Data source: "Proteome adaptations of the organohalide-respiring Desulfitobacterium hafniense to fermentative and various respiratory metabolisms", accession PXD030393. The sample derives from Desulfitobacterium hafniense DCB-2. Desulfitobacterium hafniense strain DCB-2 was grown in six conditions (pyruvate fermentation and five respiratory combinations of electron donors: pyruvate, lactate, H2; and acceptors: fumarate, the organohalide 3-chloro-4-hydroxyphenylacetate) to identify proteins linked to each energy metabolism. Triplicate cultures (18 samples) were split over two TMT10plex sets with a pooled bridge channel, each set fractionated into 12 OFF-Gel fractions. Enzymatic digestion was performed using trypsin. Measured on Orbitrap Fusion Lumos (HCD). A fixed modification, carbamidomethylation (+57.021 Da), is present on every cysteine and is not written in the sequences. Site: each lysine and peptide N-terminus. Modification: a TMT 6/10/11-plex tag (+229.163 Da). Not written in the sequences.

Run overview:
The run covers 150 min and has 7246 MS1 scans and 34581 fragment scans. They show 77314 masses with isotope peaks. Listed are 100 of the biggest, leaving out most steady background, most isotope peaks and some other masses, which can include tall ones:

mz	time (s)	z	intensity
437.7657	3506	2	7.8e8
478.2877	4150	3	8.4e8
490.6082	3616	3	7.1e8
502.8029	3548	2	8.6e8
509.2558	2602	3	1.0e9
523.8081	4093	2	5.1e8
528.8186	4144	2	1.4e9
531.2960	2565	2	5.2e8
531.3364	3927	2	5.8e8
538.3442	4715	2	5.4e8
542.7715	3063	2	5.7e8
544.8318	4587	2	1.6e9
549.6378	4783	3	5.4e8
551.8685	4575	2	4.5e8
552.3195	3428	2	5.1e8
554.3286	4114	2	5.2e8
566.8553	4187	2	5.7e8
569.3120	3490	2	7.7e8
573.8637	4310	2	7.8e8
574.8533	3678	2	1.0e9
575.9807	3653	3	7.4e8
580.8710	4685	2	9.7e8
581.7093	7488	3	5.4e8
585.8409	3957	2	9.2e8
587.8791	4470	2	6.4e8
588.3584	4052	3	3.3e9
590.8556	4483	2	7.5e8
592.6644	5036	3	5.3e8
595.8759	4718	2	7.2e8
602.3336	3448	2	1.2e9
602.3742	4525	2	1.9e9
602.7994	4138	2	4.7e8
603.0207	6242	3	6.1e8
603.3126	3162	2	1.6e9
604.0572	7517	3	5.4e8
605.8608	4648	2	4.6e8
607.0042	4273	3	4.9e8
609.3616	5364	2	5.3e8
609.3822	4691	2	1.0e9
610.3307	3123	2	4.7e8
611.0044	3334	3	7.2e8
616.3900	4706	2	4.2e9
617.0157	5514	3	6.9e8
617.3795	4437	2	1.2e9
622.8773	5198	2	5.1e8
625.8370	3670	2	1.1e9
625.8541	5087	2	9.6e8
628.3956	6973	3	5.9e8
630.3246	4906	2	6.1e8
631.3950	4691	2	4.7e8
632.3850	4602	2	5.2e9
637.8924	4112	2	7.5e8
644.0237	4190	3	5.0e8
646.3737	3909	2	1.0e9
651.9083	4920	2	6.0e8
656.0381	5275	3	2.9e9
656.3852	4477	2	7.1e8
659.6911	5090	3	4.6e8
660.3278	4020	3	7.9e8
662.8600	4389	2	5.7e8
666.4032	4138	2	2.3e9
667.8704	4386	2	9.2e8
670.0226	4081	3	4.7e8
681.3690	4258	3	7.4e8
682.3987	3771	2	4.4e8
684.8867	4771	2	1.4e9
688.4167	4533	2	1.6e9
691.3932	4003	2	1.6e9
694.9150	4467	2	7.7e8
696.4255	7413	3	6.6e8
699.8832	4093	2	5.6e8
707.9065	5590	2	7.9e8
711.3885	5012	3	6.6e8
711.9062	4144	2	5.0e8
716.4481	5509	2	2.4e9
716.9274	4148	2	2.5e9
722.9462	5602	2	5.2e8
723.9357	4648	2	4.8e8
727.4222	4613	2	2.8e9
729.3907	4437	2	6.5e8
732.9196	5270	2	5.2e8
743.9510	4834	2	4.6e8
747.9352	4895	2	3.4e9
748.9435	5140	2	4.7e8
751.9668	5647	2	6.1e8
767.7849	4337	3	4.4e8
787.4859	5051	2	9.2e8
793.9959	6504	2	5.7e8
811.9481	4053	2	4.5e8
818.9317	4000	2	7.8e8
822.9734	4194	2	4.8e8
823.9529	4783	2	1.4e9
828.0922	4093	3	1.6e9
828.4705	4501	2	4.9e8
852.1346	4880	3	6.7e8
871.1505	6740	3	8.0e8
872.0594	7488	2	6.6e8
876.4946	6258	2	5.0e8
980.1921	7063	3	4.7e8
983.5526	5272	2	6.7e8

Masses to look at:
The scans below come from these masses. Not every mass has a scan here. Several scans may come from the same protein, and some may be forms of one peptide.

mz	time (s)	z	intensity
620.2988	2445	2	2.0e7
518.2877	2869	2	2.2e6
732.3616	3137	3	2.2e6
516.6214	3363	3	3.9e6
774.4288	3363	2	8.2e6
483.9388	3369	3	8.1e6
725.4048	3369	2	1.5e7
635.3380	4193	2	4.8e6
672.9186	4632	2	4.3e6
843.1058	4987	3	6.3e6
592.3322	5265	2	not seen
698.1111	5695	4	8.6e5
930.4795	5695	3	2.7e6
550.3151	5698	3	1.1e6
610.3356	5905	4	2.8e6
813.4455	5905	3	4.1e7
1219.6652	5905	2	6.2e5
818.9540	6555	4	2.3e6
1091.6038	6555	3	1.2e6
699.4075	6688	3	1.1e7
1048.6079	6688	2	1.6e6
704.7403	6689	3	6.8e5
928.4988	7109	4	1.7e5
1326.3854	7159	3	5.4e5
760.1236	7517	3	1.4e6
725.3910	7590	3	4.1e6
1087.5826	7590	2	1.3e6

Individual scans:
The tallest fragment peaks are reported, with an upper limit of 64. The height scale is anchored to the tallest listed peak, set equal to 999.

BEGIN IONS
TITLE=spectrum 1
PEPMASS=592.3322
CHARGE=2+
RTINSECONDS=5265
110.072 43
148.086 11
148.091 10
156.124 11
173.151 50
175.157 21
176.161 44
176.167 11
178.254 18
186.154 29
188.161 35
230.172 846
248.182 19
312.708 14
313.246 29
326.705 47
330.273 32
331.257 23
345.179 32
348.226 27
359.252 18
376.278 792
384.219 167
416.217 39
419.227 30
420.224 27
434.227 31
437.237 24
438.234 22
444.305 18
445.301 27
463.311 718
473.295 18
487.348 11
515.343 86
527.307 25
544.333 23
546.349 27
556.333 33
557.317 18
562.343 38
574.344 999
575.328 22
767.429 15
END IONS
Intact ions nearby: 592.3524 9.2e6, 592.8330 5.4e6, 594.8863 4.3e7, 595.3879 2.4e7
Likeliest peptide: LTAHDLLGD [30%]
From: Addiction module antitoxin, RelB/DinJ family (Dhaf_2025, B8FRE7), if the peptide is right
Assigned peaks: 110.072 [H immonium] | 230.172 [tag ion] | 326.705 [b4++] | 384.219 [b5++] | 444.305 [b2] | 487.348 [a3] | 515.343 [b3] | 767.429 [b5]

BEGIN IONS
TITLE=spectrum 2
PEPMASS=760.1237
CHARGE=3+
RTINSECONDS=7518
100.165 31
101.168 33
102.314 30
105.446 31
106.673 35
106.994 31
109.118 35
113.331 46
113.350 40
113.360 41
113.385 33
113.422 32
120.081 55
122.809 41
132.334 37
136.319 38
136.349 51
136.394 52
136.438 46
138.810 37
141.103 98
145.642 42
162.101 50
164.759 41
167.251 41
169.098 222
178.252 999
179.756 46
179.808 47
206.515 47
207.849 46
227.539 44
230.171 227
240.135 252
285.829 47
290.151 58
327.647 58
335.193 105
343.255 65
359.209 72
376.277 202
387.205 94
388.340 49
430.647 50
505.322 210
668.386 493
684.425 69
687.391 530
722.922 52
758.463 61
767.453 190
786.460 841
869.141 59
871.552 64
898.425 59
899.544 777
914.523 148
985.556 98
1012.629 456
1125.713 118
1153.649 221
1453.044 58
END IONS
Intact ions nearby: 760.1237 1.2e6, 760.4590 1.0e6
Likeliest peptide: INTEVILLPAAFVYEK [99%]
From: Formate dehydrogenase, alpha subunit (Dhaf_4271, B8FUK6)
Assigned peaks: 120.081 [F immonium] | 141.103 [internal-PA-CO] | 169.098 [internal-PA] | 230.171 [tag ion] | 240.135 [internal-PAA] | 290.151 [internal-AAF] | 343.255 [b1] | 376.277 [y1] | 387.205 [internal-PAAF] | 505.322 [y2] | 668.386 [y3] | 687.391 [b4] | 758.463 [a5] | 767.453 [y4] | 786.460 [b5] | 871.552 [a6] | 899.544 [b6] | 914.523 [y5] | 985.556 [y6] | 1012.629 [b7] | 1125.713 [b8] | 1153.649 [y8]

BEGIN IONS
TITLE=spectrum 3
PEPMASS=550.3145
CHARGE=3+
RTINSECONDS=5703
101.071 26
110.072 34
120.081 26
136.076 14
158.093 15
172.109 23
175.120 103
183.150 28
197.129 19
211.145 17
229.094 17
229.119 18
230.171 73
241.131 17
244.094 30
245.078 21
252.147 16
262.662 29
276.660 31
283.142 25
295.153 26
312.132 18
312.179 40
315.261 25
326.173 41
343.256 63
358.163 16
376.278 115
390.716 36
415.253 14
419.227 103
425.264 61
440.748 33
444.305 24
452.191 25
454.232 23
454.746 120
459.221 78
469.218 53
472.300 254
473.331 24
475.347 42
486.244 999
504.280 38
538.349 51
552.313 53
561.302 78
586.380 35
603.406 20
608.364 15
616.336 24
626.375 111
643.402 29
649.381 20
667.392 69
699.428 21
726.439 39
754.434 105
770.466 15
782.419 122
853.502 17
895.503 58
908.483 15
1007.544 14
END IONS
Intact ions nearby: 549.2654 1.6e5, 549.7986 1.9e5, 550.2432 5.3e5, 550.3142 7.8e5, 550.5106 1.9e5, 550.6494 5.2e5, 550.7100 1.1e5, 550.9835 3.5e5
Likeliest peptide: IEPGQLDQ(deam)LLHR [99%]
From: Pyruvate, phosphate dikinase (Dhaf_4251, B8FUI7)
Assigned peaks: 101.071 [Q immonium] | 110.072 [H immonium] | 158.093 [y1-NH3] | 175.120 [y1] | 230.171 [tag ion] | 283.142 [internal-PGQ] | 295.153 [y2-NH3] | 312.179 [y2] | 315.261 [a1] | 343.256 [b1] | 358.163 [internal-LDQ(deam)] | 425.264 [y3] | 444.305 [a2] | 472.300 [b2] | 538.349 [y4] | 608.364 [b4-H2O] | 626.375 [b4] | 667.392 [y5] | 726.439 [a5] | 754.434 [b5] | 782.419 [y6] | 895.503 [y7]

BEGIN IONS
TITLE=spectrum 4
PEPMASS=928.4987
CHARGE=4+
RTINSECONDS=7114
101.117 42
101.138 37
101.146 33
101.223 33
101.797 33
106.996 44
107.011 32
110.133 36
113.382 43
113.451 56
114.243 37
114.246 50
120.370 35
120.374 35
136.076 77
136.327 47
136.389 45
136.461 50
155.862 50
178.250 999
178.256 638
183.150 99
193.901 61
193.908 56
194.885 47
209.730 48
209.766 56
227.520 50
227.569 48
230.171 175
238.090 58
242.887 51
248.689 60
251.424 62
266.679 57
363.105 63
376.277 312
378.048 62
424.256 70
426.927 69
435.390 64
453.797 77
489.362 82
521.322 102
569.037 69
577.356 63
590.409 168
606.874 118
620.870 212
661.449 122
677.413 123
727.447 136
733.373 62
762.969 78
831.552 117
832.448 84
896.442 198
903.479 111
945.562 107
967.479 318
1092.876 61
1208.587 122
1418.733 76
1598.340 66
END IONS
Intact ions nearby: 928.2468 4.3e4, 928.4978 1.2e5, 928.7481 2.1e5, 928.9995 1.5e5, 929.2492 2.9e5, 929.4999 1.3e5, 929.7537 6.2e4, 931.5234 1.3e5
Likeliest peptide: YM(ox)EQVAPSGPIYQAGTLSGNPLAM(ox)AAGLATLK [90%]
From: Glutamate-1-semialdehyde 2,1-aminomutase (hemL, B8G2L6)
Assigned peaks: 136.076 [Y immonium] | 230.171 [tag ion] | 376.277 [y1] | 489.362 [y2] | 590.409 [y3] | 661.449 [y4] | 733.373 [b4-CH4SO] | 831.552 [y6] | 832.448 [b5-CH4SO] | 896.442 [b5] | 903.479 [b6-CH4SO] | 967.479 [b6] | 1208.587 [b9] | 1418.733 [b11]

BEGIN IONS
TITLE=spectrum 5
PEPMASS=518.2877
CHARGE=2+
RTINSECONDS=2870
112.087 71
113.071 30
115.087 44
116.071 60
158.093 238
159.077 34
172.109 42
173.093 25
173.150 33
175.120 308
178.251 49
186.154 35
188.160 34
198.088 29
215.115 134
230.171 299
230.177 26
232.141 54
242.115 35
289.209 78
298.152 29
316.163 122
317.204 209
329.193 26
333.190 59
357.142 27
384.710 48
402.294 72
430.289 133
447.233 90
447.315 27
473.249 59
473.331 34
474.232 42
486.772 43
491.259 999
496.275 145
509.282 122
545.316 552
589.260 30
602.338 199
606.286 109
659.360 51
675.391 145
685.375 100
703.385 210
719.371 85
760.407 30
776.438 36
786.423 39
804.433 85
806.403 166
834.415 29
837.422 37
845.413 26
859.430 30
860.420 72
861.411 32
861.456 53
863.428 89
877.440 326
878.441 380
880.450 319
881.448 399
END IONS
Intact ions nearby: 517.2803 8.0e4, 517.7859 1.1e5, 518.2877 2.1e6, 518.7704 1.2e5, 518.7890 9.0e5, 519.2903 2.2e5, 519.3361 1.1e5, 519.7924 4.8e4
Likeliest peptide: SIDGTTGR [99%]
From: Pyruvate, phosphate dikinase (Dhaf_4251, B8FUI7)
Assigned peaks: 112.087 [R-NH3 immonium] | 158.093 [y1-NH3] | 159.077 [internal-GT] | 175.120 [y1] | 215.115 [y2-NH3] | 230.171 [tag ion] | 232.141 [y2] | 289.209 [a1] | 316.163 [y3-NH3] | 317.204 [b1] | 333.190 [y3] | 402.294 [a2] | 430.289 [b2] | 473.249 [y5-H2O] | 474.232 [y5-NH3] | 491.259 [y5] | 509.282 [precursor-H2O++] | 545.316 [b3] | 589.260 [y6-NH3] | 602.338 [b4] | 606.286 [y6] | 675.391 [a5] | 685.375 [b5-H2O] | 703.385 [b5] | 719.371 [y7] | 776.438 [a6] | 786.423 [b6-H2O] | 804.433 [b6] | 861.456 [b7]

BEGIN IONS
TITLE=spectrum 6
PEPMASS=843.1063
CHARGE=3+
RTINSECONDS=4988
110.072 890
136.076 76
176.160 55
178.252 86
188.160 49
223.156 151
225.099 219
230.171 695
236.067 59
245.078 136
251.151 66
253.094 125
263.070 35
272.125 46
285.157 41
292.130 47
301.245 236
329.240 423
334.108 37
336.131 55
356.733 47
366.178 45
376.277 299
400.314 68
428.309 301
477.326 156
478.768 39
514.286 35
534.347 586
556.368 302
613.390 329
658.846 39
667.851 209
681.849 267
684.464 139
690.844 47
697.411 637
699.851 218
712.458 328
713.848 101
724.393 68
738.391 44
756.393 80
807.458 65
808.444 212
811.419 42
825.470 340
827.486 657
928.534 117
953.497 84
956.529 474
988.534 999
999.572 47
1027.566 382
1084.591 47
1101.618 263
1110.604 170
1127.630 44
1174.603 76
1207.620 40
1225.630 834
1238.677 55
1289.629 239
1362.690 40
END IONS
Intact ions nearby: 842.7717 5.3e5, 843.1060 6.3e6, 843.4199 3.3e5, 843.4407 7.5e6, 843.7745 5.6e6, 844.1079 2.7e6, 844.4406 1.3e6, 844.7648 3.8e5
Likeliest peptide: VVQGVDEAM(ox)DHIYQYGTK [99%]
From: Gamma-glutamyl phosphate reductase (proA, B8FUB6)
Assigned peaks: 110.072 [H immonium] | 136.076 [Y immonium] | 223.156 [internal-HI-CO] | 225.099 [internal-DH-CO] | 230.171 [tag ion] | 245.078 [internal-DE] | 251.151 [internal-HI] | 253.094 [internal-DH] | 263.070 [internal-M(ox)D] | 272.125 [internal-GVD] | 285.157 [internal-VQG] | 292.130 [internal-YQ] | 301.245 [a1] | 329.240 [b1] | 334.108 [internal-AM(ox)D] | 366.178 [internal-DHI] | 376.277 [y1] | 400.314 [a2] | 428.309 [b2] | 477.326 [y2] | 534.347 [y3] | 556.368 [b3] | 613.390 [b4] | 684.464 [a5] | 697.411 [y4] | 712.458 [b5] | 713.848 [b11++] | 807.458 [y5-H2O] | 808.444 [y5-NH3] | 825.470 [y5] | 827.486 [b6] | 928.534 [a7] | 956.529 [b7] | 988.534 [y6] | 999.572 [a8] | 1027.566 [b8] | 1084.591 [y7-NH3] | 1101.618 [y7] | 1110.604 [b9-CH4SO] | 1174.603 [b9] | 1225.630 [b10-CH4SO] | 1238.677 [y8] | 1289.629 [b10] | 1362.690 [b11-CH4SO]

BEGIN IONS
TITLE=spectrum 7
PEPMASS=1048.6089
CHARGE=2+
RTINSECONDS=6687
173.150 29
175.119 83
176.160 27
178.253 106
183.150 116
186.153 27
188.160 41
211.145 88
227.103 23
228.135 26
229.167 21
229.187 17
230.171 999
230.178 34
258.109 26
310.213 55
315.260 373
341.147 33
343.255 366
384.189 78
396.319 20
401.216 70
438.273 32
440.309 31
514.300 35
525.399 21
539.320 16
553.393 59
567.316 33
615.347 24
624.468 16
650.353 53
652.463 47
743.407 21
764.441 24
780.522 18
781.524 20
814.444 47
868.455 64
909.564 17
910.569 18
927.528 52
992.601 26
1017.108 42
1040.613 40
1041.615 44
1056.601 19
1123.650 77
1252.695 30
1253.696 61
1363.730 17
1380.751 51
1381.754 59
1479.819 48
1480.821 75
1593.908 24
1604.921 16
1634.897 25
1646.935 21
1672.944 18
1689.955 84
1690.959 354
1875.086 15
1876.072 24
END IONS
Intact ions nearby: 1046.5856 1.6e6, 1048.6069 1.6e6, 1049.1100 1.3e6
Likeliest peptide: IPIVQEM(ox)ILAQTLPER [99%]
From: Pyruvate, phosphate dikinase (Dhaf_4251, B8FUI7)
Assigned peaks: 175.119 [y1] | 230.171 [tag ion] | 310.213 [internal-PIV] | 315.260 [a1] | 343.255 [b1] | 384.189 [y3-NH3] | 401.216 [y3] | 438.273 [internal-PIVQ] | 440.309 [b2] | 514.300 [y4] | 525.399 [a3] | 553.393 [b3] | 567.316 [internal-PIVQE] | 615.347 [y5] | 624.468 [a4] | 652.463 [b4] | 743.407 [y6] | 780.522 [b5] | 814.444 [y7] | 909.564 [b6] | 910.569 [b6 13C] | 927.528 [y8] | 992.601 [b7-CH4SO] | 1040.613 [y9] | 1041.615 [y9 13C] | 1056.601 [b7] | 1123.650 [y10-CH4SO] | 1252.695 [y11-CH4SO] | 1380.751 [y12-CH4SO] | 1381.754 [y12-CH4SO 13C] | 1479.819 [y13-CH4SO] | 1480.821 [y13-CH4SO 13C] | 1689.955 [y15-CH4SO]

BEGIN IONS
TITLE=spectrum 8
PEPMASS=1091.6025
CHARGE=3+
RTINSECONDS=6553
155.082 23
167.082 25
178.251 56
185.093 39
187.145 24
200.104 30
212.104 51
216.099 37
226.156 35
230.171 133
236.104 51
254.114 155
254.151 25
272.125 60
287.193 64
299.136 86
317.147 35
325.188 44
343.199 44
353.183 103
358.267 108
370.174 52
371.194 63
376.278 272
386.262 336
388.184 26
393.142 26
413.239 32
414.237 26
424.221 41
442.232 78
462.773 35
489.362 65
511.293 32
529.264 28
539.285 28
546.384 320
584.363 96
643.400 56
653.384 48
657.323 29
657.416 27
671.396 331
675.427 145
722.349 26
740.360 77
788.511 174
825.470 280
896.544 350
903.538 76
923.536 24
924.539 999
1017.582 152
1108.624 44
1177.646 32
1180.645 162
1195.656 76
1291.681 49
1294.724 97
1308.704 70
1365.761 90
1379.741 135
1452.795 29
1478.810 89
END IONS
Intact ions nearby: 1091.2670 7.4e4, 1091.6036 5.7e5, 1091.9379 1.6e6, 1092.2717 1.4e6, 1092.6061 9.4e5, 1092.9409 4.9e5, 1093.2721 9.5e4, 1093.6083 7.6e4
Likeliest peptide: GVPTSPGVPSSVASQTIVAQYNDLEGLK [99%]
From: Glutamate-1-semialdehyde 2,1-aminomutase (hemL, B8G2L6)
Assigned peaks: 155.082 [internal-PG] | 167.082 [internal-SP-H2O] | 185.093 [internal-SP] | 200.104 [internal-AQ] | 216.099 [internal-SQ] | 230.171 [tag ion] | 254.114 [internal-PSS-H2O] | 254.151 [internal-PGV] | 272.125 [internal-PSS] | 287.193 [b1] | 299.136 [internal-SQT-H2O] | 317.147 [internal-SQT] | 325.188 [internal-QTI-H2O] | 343.199 [internal-QTI] | 358.267 [a2] | 371.194 [internal-VPSS] | 376.278 [y1] | 386.262 [b2] | 388.184 [internal-ASQT] | 393.142 [internal-YND] | 413.239 [internal-LEGL] | 442.232 [internal-PSSVA] | 489.362 [y2] | 529.264 [internal-PSSVAS] | 539.285 [internal-PTSPGV] | 546.384 [y3] | 584.363 [b4] | 643.400 [a5] | 653.384 [b5-H2O] | 657.416 [y4-H2O] | 671.396 [b5] | 675.427 [y4] | 788.511 [y5] | 825.470 [b7] | 896.544 [a8] | 903.538 [y6] | 924.539 [b8] | 1017.582 [y7] | 1108.624 [b10] | 1177.646 [b11-H2O] | 1180.645 [y8] | 1195.656 [b11] | 1291.681 [y9-NH3] | 1294.724 [b12] | 1308.704 [y9] | 1365.761 [b13] | 1379.741 [y10] | 1452.795 [b14] | 1478.810 [y11]

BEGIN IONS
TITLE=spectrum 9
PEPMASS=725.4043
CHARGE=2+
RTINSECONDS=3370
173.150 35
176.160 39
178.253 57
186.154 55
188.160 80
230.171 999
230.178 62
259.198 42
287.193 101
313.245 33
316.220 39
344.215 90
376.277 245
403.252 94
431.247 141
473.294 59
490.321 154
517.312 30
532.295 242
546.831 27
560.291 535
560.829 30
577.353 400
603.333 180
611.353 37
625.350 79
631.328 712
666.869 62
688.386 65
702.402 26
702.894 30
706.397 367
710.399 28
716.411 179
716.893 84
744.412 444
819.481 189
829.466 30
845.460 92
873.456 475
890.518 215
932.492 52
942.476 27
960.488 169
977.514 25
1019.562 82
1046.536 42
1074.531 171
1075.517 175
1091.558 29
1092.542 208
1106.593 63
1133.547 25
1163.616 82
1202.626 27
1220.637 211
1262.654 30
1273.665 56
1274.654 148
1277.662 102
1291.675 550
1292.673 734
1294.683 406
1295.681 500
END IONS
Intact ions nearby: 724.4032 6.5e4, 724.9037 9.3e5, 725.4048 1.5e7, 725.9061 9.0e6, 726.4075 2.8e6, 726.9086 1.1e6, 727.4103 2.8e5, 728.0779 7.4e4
Likeliest peptide: GGSEAIESNK [99%]
From: Gamma-glutamyl phosphate reductase (proA, B8FUB6)
Assigned peaks: 230.171 [tag ion] | 259.198 [a1] | 287.193 [b1] | 316.220 [a2] | 344.215 [b2] | 376.277 [y1] | 403.252 [a3] | 431.247 [b3] | 473.294 [y2-NH3] | 490.321 [y2] | 532.295 [a4] | 560.291 [b4] | 577.353 [y3] | 603.333 [a5] | 631.328 [b5] | 688.386 [y4-H2O] | 706.397 [y4] | 716.893 [precursor-NH3++] | 744.412 [b6] | 819.481 [y5] | 845.460 [a7] | 873.456 [b7] | 890.518 [y6] | 932.492 [a8] | 942.476 [b8-H2O] | 960.488 [b8] | 1019.562 [y7] | 1046.536 [a9] | 1074.531 [b9] | 1106.593 [y8] | 1163.616 [y9]

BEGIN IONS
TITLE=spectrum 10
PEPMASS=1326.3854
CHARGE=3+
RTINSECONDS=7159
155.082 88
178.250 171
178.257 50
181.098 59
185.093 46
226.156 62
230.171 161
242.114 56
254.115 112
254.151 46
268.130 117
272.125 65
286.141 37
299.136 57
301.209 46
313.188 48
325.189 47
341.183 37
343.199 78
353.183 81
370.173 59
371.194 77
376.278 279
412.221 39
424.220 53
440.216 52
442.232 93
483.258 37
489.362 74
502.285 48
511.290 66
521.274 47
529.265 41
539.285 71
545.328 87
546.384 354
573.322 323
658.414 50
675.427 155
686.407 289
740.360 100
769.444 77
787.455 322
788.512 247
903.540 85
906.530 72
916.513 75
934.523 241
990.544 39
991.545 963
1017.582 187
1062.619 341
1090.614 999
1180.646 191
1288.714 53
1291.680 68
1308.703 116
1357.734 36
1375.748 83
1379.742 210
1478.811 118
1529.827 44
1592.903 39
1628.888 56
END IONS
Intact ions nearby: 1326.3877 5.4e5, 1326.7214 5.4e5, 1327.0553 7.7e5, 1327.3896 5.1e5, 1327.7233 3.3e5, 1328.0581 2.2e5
Against scan 8, this peptide measures about 704.35 Da heavier. The peaks in common include that scan's y4, y5, y6, y7, y8, y9, y10 and y11. Moved by the same mass: scan 8's b1 to 991.545 (b9 here), b2 to 1090.614 (b10 here), b4 to 1288.714 (b12 here), b5 to 1375.748 (b13 here), b7 to 1529.827 (b15 here).
Likeliest peptide: AGSGALTFGVPTSPGVPSSVASQTIVAQYNDLEGLK [99%]
From: Glutamate-1-semialdehyde 2,1-aminomutase (hemL, B8G2L6)
Assigned peaks: 155.082 [internal-PG] | 185.093 [internal-SP] | 230.171 [tag ion] | 242.114 [internal-SPG] | 254.115 [internal-PSS-H2O] | 254.151 [internal-GVP] | 268.130 [internal-PTS-H2O] | 272.125 [internal-PSS] | 286.141 [internal-PTS] | 301.209 [b1] | 325.189 [internal-QTI-H2O] | 341.183 [internal-SPGV] | 343.199 [internal-QTI] | 371.194 [internal-VPSS] | 376.278 [y1] | 440.216 [internal-PTSPG] | 442.232 [internal-PSSVA] | 489.362 [y2] | 502.285 [b4] | 529.265 [internal-PSSVAS] | 539.285 [internal-PTSPGV] | 545.328 [a5] | 546.384 [y3] | 573.322 [b5] | 658.414 [a6] | 675.427 [y4] | 686.407 [b6] | 769.444 [b7-H2O] | 787.455 [b7] | 788.512 [y5] | 903.540 [y6] | 906.530 [a8] | 916.513 [b8-H2O] | 934.523 [b8] | 991.545 [b9] | 1017.582 [y7] | 1062.619 [a10] | 1090.614 [b10] | 1180.646 [y8] | 1288.714 [b12] | 1291.680 [y9-NH3] | 1308.703 [y9] | 1357.734 [b13-H2O] | 1375.748 [b13] | 1379.742 [y10] | 1478.811 [y11] | 1529.827 [b15] | 1628.888 [b16]

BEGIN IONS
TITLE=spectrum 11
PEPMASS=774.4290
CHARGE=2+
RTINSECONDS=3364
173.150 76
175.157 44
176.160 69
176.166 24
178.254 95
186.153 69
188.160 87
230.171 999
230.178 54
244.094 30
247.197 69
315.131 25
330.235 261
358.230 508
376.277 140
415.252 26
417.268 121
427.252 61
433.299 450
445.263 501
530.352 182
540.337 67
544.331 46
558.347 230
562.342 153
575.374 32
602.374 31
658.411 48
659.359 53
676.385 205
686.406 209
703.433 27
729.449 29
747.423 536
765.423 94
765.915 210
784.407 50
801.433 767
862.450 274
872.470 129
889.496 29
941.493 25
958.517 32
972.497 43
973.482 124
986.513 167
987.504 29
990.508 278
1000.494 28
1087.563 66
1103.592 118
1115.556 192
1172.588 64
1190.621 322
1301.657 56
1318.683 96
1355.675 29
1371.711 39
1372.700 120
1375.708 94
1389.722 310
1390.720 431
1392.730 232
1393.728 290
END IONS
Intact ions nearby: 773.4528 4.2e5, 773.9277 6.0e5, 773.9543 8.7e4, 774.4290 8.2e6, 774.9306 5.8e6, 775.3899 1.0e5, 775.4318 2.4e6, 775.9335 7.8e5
Likeliest peptide: QSIQDANEGK [99%]
From: Addiction module antitoxin, RelB/DinJ family (Dhaf_2025, B8FRE7)
Assigned peaks: 230.171 [tag ion] | 244.094 [internal-QD] | 315.131 [internal-QDA] | 330.235 [a1] | 358.230 [b1] | 376.277 [y1] | 417.268 [a2] | 427.252 [b2-H2O] | 433.299 [y2] | 445.263 [b2] | 530.352 [a3] | 540.337 [b3-H2O] | 544.331 [y3-H2O] | 558.347 [b3] | 562.342 [y3] | 658.411 [a4] | 659.359 [y4-NH3] | 676.385 [y4] | 686.406 [b4] | 747.423 [y5] | 765.423 [precursor-H2O++] | 765.915 [precursor-NH3++] | 784.407 [b5-NH3] | 801.433 [b5] | 862.450 [y6] | 872.470 [b6] | 958.517 [a7] | 972.497 [y7-H2O] | 973.482 [y7-NH3] | 986.513 [b7] | 990.508 [y7] | 1087.563 [a8] | 1103.592 [y8] | 1115.556 [b8] | 1172.588 [b9] | 1190.621 [y9]

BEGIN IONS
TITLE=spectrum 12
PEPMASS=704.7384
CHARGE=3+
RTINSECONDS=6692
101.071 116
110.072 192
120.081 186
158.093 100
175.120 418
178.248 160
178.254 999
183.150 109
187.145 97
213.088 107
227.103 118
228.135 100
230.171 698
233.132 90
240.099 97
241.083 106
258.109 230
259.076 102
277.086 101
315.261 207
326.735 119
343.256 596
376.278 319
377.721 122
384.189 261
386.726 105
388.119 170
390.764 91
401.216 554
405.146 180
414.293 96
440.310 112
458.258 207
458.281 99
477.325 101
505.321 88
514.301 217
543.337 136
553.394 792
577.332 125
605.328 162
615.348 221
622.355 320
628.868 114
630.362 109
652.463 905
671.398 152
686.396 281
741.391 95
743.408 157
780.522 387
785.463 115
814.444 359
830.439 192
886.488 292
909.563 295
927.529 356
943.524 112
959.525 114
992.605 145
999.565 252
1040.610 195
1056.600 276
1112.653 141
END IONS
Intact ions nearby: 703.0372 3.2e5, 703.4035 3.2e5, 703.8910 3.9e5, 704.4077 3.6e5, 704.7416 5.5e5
Likeliest peptide: no reliable match

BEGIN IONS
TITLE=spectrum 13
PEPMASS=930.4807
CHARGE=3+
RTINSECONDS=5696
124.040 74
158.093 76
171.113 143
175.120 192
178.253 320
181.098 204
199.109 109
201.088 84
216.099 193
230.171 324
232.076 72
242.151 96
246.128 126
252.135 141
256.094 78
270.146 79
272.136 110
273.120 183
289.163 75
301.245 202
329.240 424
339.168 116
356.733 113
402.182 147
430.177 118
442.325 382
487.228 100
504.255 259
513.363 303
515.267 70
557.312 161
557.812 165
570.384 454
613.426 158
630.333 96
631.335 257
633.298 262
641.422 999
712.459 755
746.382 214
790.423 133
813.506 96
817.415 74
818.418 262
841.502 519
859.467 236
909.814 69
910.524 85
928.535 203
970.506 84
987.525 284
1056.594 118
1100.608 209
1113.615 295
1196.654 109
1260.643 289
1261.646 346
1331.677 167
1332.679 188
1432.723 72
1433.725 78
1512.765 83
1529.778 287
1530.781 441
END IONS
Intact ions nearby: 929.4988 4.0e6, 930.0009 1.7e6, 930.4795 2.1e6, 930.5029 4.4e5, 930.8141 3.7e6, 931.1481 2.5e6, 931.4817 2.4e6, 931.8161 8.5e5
Likeliest peptide: VIAGAAESQGM(ox)PTACIQLLENTNR [99%]
From: Gamma-glutamyl phosphate reductase (proA, B8FUB6)
Assigned peaks: 158.093 [y1-NH3] | 171.113 [internal-PT-CO] | 175.120 [y1] | 181.098 [internal-PT-H2O] | 199.109 [internal-PT] | 201.088 [internal-AE] | 216.099 [internal-SQ] | 230.171 [tag ion] | 232.076 [internal-AC] | 242.151 [internal-IQ] | 252.135 [internal-PTA-H2O] | 270.146 [internal-PTA] | 272.136 [y2-NH3] | 273.120 [internal-SQG] | 289.163 [y2] | 301.245 [a1] | 329.240 [b1] | 402.182 [internal-CIQ] | 430.177 [internal-QGM(ox)P] | 442.325 [b2] | 487.228 [y4-NH3] | 504.255 [y4] | 513.363 [b3] | 515.267 [internal-CIQL] | 570.384 [b4] | 613.426 [a5] | 633.298 [y5] | 641.422 [b5] | 712.459 [b6] | 746.382 [y6] | 813.506 [a7] | 841.502 [b7] | 859.467 [y7] | 910.524 [b8-H2O] | 928.535 [b8] | 970.506 [y8-NH3] | 987.525 [y8] | 1056.594 [b9] | 1100.608 [y9] | 1113.615 [b10] | 1196.654 [b11-CH4SO] | 1260.643 [b11] | 1261.646 [b11 13C] | 1331.677 [y11] | 1332.679 [y11 13C] | 1432.723 [y12] | 1433.725 [y12 13C] | 1512.765 [b14-NH3] | 1529.778 [b14] | 1530.781 [b14 13C]

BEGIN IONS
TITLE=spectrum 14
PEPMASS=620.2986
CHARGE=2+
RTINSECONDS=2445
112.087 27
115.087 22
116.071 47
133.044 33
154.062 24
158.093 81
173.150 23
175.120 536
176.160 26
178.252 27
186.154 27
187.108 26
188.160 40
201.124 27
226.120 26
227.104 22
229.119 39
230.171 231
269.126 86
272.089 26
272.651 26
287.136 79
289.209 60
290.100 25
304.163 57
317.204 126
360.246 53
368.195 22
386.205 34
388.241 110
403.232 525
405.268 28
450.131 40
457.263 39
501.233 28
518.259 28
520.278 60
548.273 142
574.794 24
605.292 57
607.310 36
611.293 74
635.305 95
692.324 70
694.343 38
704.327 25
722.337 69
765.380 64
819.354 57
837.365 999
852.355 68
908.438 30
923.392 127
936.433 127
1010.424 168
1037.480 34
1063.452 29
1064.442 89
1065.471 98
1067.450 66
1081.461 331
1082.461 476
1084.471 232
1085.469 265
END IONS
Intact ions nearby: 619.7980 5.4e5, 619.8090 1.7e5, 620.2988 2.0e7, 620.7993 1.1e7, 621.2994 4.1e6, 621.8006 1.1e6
Likeliest peptide: SACSSDVER [99%]
From: Glutamate-1-semialdehyde 2,1-aminomutase (hemL, B8G2L6)
Assigned peaks: 112.087 [R-NH3 immonium] | 133.044 [C(cam) immonium] | 158.093 [y1-NH3] | 175.120 [y1] | 201.124 [internal-VE-CO] | 229.119 [internal-VE] | 230.171 [tag ion] | 272.089 [internal-SSD-H2O] | 287.136 [y2-NH3] | 289.209 [a1] | 290.100 [internal-SSD] | 304.163 [y2] | 317.204 [b1] | 360.246 [a2] | 386.205 [y3-NH3] | 388.241 [b2] | 403.232 [y3] | 450.131 [internal-CSSD] | 501.233 [y4-NH3] | 518.259 [y4] | 520.278 [a3] | 548.273 [b3] | 605.292 [y5] | 607.310 [a4] | 611.293 [precursor-H2O++] | 635.305 [b4] | 692.324 [y6] | 694.343 [a5] | 704.327 [b5-H2O] | 722.337 [b5] | 819.354 [b6-H2O] | 837.365 [b6] | 852.355 [y7] | 908.438 [a7] | 923.392 [y8] | 936.433 [b7] | 1037.480 [a8] | 1065.471 [b8]

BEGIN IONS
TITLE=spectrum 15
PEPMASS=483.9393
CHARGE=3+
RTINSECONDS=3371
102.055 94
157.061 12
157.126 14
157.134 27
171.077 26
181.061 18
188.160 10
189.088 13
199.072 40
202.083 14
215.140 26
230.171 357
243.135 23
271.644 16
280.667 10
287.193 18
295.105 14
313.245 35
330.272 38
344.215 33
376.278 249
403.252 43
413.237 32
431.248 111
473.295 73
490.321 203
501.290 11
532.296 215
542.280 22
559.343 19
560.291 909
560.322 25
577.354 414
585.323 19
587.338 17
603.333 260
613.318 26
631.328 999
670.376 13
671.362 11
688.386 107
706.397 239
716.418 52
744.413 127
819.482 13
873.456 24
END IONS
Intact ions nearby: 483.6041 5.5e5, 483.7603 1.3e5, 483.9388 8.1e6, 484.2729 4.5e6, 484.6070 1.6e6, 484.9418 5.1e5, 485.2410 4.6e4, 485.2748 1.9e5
Same neutral mass as scan 9, in a different charge state and at about the same time. Recurring here: that scan's b5, b6, b7, y1, y2, y3, y4 and y5.
Likeliest peptide: GGSEAIESNK [99%]
From: Gamma-glutamyl phosphate reductase (proA, B8FUB6)
Assigned peaks: 102.055 [E immonium] | 202.083 [internal-SN] | 215.140 [internal-IE-CO] | 230.171 [tag ion] | 243.135 [internal-IE] | 280.667 [y3-NH3++] | 287.193 [b1] | 344.215 [b2] | 376.278 [y1] | 403.252 [a3] | 413.237 [b3-H2O] | 431.248 [b3] | 473.295 [y2-NH3] | 490.321 [y2] | 532.296 [a4] | 542.280 [b4-H2O] | 559.343 [y3-H2O] | 560.291 [b4] | 560.322 [y3-NH3] | 577.354 [y3] | 603.333 [a5] | 613.318 [b5-H2O] | 631.328 [b5] | 688.386 [y4-H2O] | 706.397 [y4] | 716.418 [a6] | 744.413 [b6] | 819.482 [y5] | 873.456 [b7]

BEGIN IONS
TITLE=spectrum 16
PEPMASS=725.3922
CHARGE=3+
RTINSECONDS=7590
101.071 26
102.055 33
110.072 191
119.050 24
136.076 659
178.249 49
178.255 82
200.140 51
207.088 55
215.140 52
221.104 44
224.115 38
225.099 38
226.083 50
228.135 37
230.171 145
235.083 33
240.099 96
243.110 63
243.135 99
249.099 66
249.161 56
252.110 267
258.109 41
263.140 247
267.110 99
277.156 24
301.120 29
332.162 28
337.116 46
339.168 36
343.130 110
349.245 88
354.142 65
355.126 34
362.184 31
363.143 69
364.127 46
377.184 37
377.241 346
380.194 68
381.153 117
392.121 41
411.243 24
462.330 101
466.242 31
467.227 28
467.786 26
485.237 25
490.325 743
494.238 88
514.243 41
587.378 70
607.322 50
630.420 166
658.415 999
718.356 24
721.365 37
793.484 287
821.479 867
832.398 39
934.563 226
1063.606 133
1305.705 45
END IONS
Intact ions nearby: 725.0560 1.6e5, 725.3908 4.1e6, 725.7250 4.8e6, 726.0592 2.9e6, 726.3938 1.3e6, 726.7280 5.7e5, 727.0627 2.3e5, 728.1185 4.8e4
Likeliest peptide: FLPAYLEQNILEHNPF [99%]
From: Pyruvate, phosphate dikinase (Dhaf_4251, B8FUI7)
Assigned peaks: 101.071 [Q immonium] | 102.055 [E immonium] | 110.072 [H immonium] | 136.076 [Y immonium] | 200.140 [internal-NI-CO] | 215.140 [internal-LE-CO] | 224.115 [internal-HN-CO] | 228.135 [internal-NI] | 230.171 [tag ion] | 240.099 [internal-EQ-H2O] | 243.110 [internal-QN] | 243.135 [internal-LE] | 249.099 [internal-EH-H2O] | 249.161 [internal-YL-CO] | 252.110 [internal-HN] | 258.109 [internal-EQ] | 263.140 [y2] | 267.110 [internal-EH] | 277.156 [internal-YL] | 332.162 [internal-PAY] | 349.245 [a1] | 362.184 [internal-LEH-H2O] | 363.143 [internal-EHN-H2O] | 377.184 [y3] | 377.241 [b1] | 380.194 [internal-LEH] | 381.153 [internal-EHN] | 462.330 [a2] | 485.237 [internal-LEQN] | 490.325 [b2] | 494.238 [internal-LEHN] | 514.243 [y4] | 587.378 [b3] | 630.420 [a4] | 658.415 [b4] | 793.484 [a5] | 821.479 [b5] | 934.563 [b6] | 1063.606 [b7] | 1305.705 [b9]

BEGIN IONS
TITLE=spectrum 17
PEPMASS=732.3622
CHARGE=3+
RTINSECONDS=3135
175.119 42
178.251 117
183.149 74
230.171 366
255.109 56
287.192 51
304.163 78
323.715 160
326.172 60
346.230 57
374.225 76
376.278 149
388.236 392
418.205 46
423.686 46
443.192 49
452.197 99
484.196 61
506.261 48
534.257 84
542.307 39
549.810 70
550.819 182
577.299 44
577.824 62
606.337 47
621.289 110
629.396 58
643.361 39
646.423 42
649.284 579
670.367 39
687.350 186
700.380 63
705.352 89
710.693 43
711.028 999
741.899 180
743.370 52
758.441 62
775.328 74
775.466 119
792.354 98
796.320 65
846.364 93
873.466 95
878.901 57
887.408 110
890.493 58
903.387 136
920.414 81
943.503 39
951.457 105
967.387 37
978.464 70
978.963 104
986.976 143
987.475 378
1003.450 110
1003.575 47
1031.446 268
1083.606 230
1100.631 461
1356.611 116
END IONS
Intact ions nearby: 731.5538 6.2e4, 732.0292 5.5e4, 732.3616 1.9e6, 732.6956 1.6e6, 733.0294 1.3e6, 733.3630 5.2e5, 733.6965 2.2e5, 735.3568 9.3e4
Likeliest peptide: GSCDM(ox)NGQPLDENRK [99%]
From: Formate dehydrogenase, alpha subunit (Dhaf_4271, B8FUK6)
Assigned peaks: 230.171 [tag ion] | 287.192 [b1] | 323.715 [y3++] | 326.172 [internal-PLD] | 346.230 [a2] | 374.225 [b2] | 376.278 [y1] | 388.236 [y4++] | 506.261 [a3] | 534.257 [b3] | 542.307 [y7-NH3++] | 550.819 [y7++] | 606.337 [y8-NH3++] | 621.289 [a4] | 629.396 [y3-NH3] | 643.361 [y9++] | 646.423 [y3] | 649.284 [b4] | 700.380 [y10++] | 711.028 [precursor-CH4SO+++] | 758.441 [y4-NH3] | 775.466 [y4] | 796.320 [b5] | 846.364 [b6-CH4SO] | 873.466 [y5-NH3] | 890.493 [y5] | 903.387 [b7-CH4SO] | 967.387 [b7] | 1003.575 [y6] | 1031.446 [b8-CH4SO] | 1083.606 [y7-NH3] | 1100.631 [y7] | 1356.611 [b11-CH4SO]

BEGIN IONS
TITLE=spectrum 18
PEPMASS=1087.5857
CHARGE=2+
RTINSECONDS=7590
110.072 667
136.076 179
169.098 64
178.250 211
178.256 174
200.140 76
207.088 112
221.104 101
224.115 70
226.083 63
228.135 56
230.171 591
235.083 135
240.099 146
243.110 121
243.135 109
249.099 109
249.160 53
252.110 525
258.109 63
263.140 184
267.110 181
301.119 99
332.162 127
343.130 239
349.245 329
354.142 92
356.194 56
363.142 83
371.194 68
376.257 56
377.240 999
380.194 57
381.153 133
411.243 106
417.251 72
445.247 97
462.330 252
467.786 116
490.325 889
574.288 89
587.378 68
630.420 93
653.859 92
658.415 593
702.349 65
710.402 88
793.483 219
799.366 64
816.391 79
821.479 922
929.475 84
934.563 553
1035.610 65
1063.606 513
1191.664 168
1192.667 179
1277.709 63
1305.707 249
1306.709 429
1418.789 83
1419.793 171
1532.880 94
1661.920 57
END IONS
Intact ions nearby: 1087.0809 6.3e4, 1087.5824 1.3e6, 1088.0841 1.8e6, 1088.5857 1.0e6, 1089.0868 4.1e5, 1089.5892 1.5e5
The same neutral mass as scan 16, in a different charge state and at about the same time. Recurring here: scan 16's b2, b3, b4, b5, b6, b7, b9 and y2.
Likeliest peptide: FLPAYLEQNILEHNPF [99%]
From: Pyruvate, phosphate dikinase (Dhaf_4251, B8FUI7)
Assigned peaks: 110.072 [H immonium] | 136.076 [Y immonium] | 169.098 [internal-PA] | 200.140 [internal-NI-CO] | 224.115 [internal-HN-CO] | 228.135 [internal-NI] | 230.171 [tag ion] | 240.099 [internal-EQ-H2O] | 243.110 [internal-QN] | 243.135 [internal-LE] | 249.099 [internal-EH-H2O] | 252.110 [internal-HN] | 258.109 [internal-EQ] | 263.140 [y2] | 267.110 [internal-EH] | 332.162 [internal-PAY] | 349.245 [a1] | 356.194 [internal-QNI] | 363.142 [internal-EHN-H2O] | 371.194 [internal-LEQ] | 377.240 [b1] | 380.194 [internal-LEH] | 381.153 [internal-EHN] | 445.247 [internal-LPAY] | 462.330 [a2] | 490.325 [b2] | 574.288 [internal-PAYLE] | 587.378 [b3] | 630.420 [a4] | 658.415 [b4] | 702.349 [internal-PAYLEQ] | 793.483 [a5] | 821.479 [b5] | 934.563 [b6] | 1035.610 [a7] | 1063.606 [b7] | 1191.664 [b8] | 1192.667 [b8 13C] | 1277.709 [a9] | 1305.707 [b9] | 1418.789 [b10]

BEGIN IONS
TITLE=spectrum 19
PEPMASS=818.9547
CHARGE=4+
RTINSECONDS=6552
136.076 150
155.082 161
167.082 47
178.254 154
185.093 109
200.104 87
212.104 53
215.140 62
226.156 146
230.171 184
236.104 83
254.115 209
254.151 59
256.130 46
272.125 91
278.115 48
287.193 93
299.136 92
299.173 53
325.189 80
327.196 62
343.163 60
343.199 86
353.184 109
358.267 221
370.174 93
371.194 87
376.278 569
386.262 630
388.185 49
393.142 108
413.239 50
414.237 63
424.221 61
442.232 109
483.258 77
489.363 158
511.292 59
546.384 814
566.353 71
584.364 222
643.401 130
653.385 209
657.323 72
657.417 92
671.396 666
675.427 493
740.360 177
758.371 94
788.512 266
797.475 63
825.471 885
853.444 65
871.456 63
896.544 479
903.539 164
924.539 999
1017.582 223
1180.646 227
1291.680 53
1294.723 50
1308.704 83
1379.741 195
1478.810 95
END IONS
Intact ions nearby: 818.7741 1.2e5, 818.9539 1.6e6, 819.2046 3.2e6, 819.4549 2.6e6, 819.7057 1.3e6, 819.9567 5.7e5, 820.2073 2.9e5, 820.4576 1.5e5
The same neutral mass as scan 8, at another charge and at about the same time. Shared peaks include that scan's y4, y5, y6, y7, y8, y9, y10 and y11.
Likeliest peptide: GVPTSPGVPSSVASQTIVAQYNDLEGLK [99%]
From: Glutamate-1-semialdehyde 2,1-aminomutase (hemL, B8G2L6)
Assigned peaks: 136.076 [Y immonium] | 155.082 [internal-PG] | 167.082 [internal-SP-H2O] | 185.093 [internal-SP] | 200.104 [internal-AQ] | 215.140 [internal-TI] | 230.171 [tag ion] | 254.115 [internal-PSS-H2O] | 254.151 [internal-PGV] | 272.125 [internal-PSS] | 278.115 [internal-YN] | 287.193 [b1] | 299.173 [internal-VAQ] | 325.189 [internal-QTI-H2O] | 343.163 [internal-NDL] | 343.199 [internal-QTI] | 358.267 [a2] | 371.194 [internal-VPSS] | 376.278 [y1] | 386.262 [b2] | 388.185 [internal-ASQT] | 393.142 [internal-YND] | 413.239 [internal-LEGL] | 442.232 [internal-PSSVA] | 489.363 [y2] | 546.384 [y3] | 566.353 [b4-H2O] | 584.364 [b4] | 643.401 [a5] | 653.385 [b5-H2O] | 657.417 [y4-H2O] | 671.396 [b5] | 675.427 [y4] | 788.512 [y5] | 797.475 [a7] | 825.471 [b7] | 896.544 [a8] | 903.539 [y6] | 924.539 [b8] | 1017.582 [y7] | 1180.646 [y8] | 1291.680 [y9-NH3] | 1294.723 [b12] | 1308.704 [y9] | 1379.741 [y10] | 1478.810 [y11]

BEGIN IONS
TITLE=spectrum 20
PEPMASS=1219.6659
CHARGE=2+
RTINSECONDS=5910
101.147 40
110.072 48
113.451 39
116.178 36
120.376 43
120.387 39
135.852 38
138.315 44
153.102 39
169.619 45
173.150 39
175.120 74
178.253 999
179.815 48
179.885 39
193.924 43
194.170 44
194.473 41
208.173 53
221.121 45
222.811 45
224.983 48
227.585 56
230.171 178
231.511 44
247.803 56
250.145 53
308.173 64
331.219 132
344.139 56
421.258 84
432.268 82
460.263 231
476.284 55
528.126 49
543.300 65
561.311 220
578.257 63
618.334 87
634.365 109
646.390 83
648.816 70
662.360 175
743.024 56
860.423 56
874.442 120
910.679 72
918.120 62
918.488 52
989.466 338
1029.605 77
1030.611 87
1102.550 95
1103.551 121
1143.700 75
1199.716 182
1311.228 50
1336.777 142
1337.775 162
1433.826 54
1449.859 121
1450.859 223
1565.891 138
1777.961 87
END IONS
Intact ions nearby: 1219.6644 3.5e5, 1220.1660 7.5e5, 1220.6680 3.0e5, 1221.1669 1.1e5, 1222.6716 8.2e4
Likeliest peptide: TETTPDDIHGILAAQGILTSR [99%]
From: Pyruvate, phosphate dikinase (Dhaf_4251, B8FUI7)
Assigned peaks: 110.072 [H immonium] | 175.120 [y1] | 230.171 [tag ion] | 308.173 [internal-IHG] | 331.219 [b1] | 421.258 [internal-IHGI] | 432.268 [a2] | 460.263 [b2] | 476.284 [y4] | 543.300 [b3-H2O] | 561.311 [b3] | 578.257 [internal-PDDIH] | 634.365 [a4] | 646.390 [y6] | 648.816 [b10++] | 662.360 [b4] | 874.442 [b6] | 989.466 [b7] | 1029.605 [y10] | 1030.611 [y10 13C] | 1102.550 [b8] | 1103.551 [b8 13C] | 1199.716 [y12] | 1336.777 [y13] | 1337.775 [y13 13C] | 1449.859 [y14]

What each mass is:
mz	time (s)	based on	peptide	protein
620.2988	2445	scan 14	SACSSDVER	hemL
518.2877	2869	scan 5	SIDGTTGR	Pyruvate, phosphate dikinase (B8FUI7)
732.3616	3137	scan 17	GSCDM(ox)NGQPLDENRK	Formate dehydrogenase, alpha subunit (B8FUK6)
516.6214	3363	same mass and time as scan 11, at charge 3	QSIQDANEGK	Addiction module antitoxin, RelB/DinJ family (B8FRE7)
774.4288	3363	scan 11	QSIQDANEGK	Addiction module antitoxin, RelB/DinJ family (B8FRE7)
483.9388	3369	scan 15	GGSEAIESNK	proA
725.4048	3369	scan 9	GGSEAIESNK	proA
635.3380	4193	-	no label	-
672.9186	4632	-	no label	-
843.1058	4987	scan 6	VVQGVDEAM(ox)DHIYQYGTK	proA
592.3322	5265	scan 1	LTAHDLLGD (only a guess)	Addiction module antitoxin, RelB/DinJ family (B8FRE7), if the peptide is right
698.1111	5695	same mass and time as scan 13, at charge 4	VIAGAAESQGM(ox)PTACIQLLENTNR	proA
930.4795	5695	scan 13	VIAGAAESQGM(ox)PTACIQLLENTNR	proA
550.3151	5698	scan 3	IEPGQLDQ(deam)LLHR	Pyruvate, phosphate dikinase (B8FUI7)
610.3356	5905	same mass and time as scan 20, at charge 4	TETTPDDIHGILAAQGILTSR	Pyruvate, phosphate dikinase (B8FUI7)
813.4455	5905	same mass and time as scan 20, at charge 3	TETTPDDIHGILAAQGILTSR	Pyruvate, phosphate dikinase (B8FUI7)
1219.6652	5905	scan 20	TETTPDDIHGILAAQGILTSR	Pyruvate, phosphate dikinase (B8FUI7)
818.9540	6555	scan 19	GVPTSPGVPSSVASQTIVAQYNDLEGLK	hemL
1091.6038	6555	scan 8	GVPTSPGVPSSVASQTIVAQYNDLEGLK	hemL
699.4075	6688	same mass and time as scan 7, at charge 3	IPIVQEM(ox)ILAQTLPER	Pyruvate, phosphate dikinase (B8FUI7)
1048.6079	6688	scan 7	IPIVQEM(ox)ILAQTLPER	Pyruvate, phosphate dikinase (B8FUI7)
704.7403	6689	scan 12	no label	-
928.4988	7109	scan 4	YM(ox)EQVAPSGPIYQAGTLSGNPLAM(ox)AAGLATLK	hemL
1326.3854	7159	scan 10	AGSGALTFGVPTSPGVPSSVASQTIVAQYNDLEGLK	hemL
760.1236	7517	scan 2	INTEVILLPAAFVYEK	Formate dehydrogenase, alpha subunit (B8FUK6)
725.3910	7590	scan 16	FLPAYLEQNILEHNPF	Pyruvate, phosphate dikinase (B8FUI7)
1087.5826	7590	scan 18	FLPAYLEQNILEHNPF	Pyruvate, phosphate dikinase (B8FUI7)

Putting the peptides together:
- Scans 2 and 17: 2 peptides of Formate dehydrogenase, alpha subunit (Dhaf_4271, B8FUK6). These scans cover residues 590-605 and 752-766 of its 1016 residues.
- Scans 3, 5, 7, 16, 18 and 20: 5 peptides of Pyruvate, phosphate dikinase (Dhaf_4251, B8FUI7). These scans cover residues 368-379, 427-447, 495-502, 570-585 and 791-806 of its 882 residues.
- Scans 4, 8, 10, 14 and 19: 4 peptides of Glutamate-1-semialdehyde 2,1-aminomutase (hemL, B8G2L6). These scans cover residues 157-192, 286-317 and 373-381 of its 430 residues.
- Scans 6, 9, 13 and 15: 3 peptides of Gamma-glutamyl phosphate reductase (proA, B8FUB6). These scans cover residues 148-157, 162-185 and 322-339 of its 417 residues.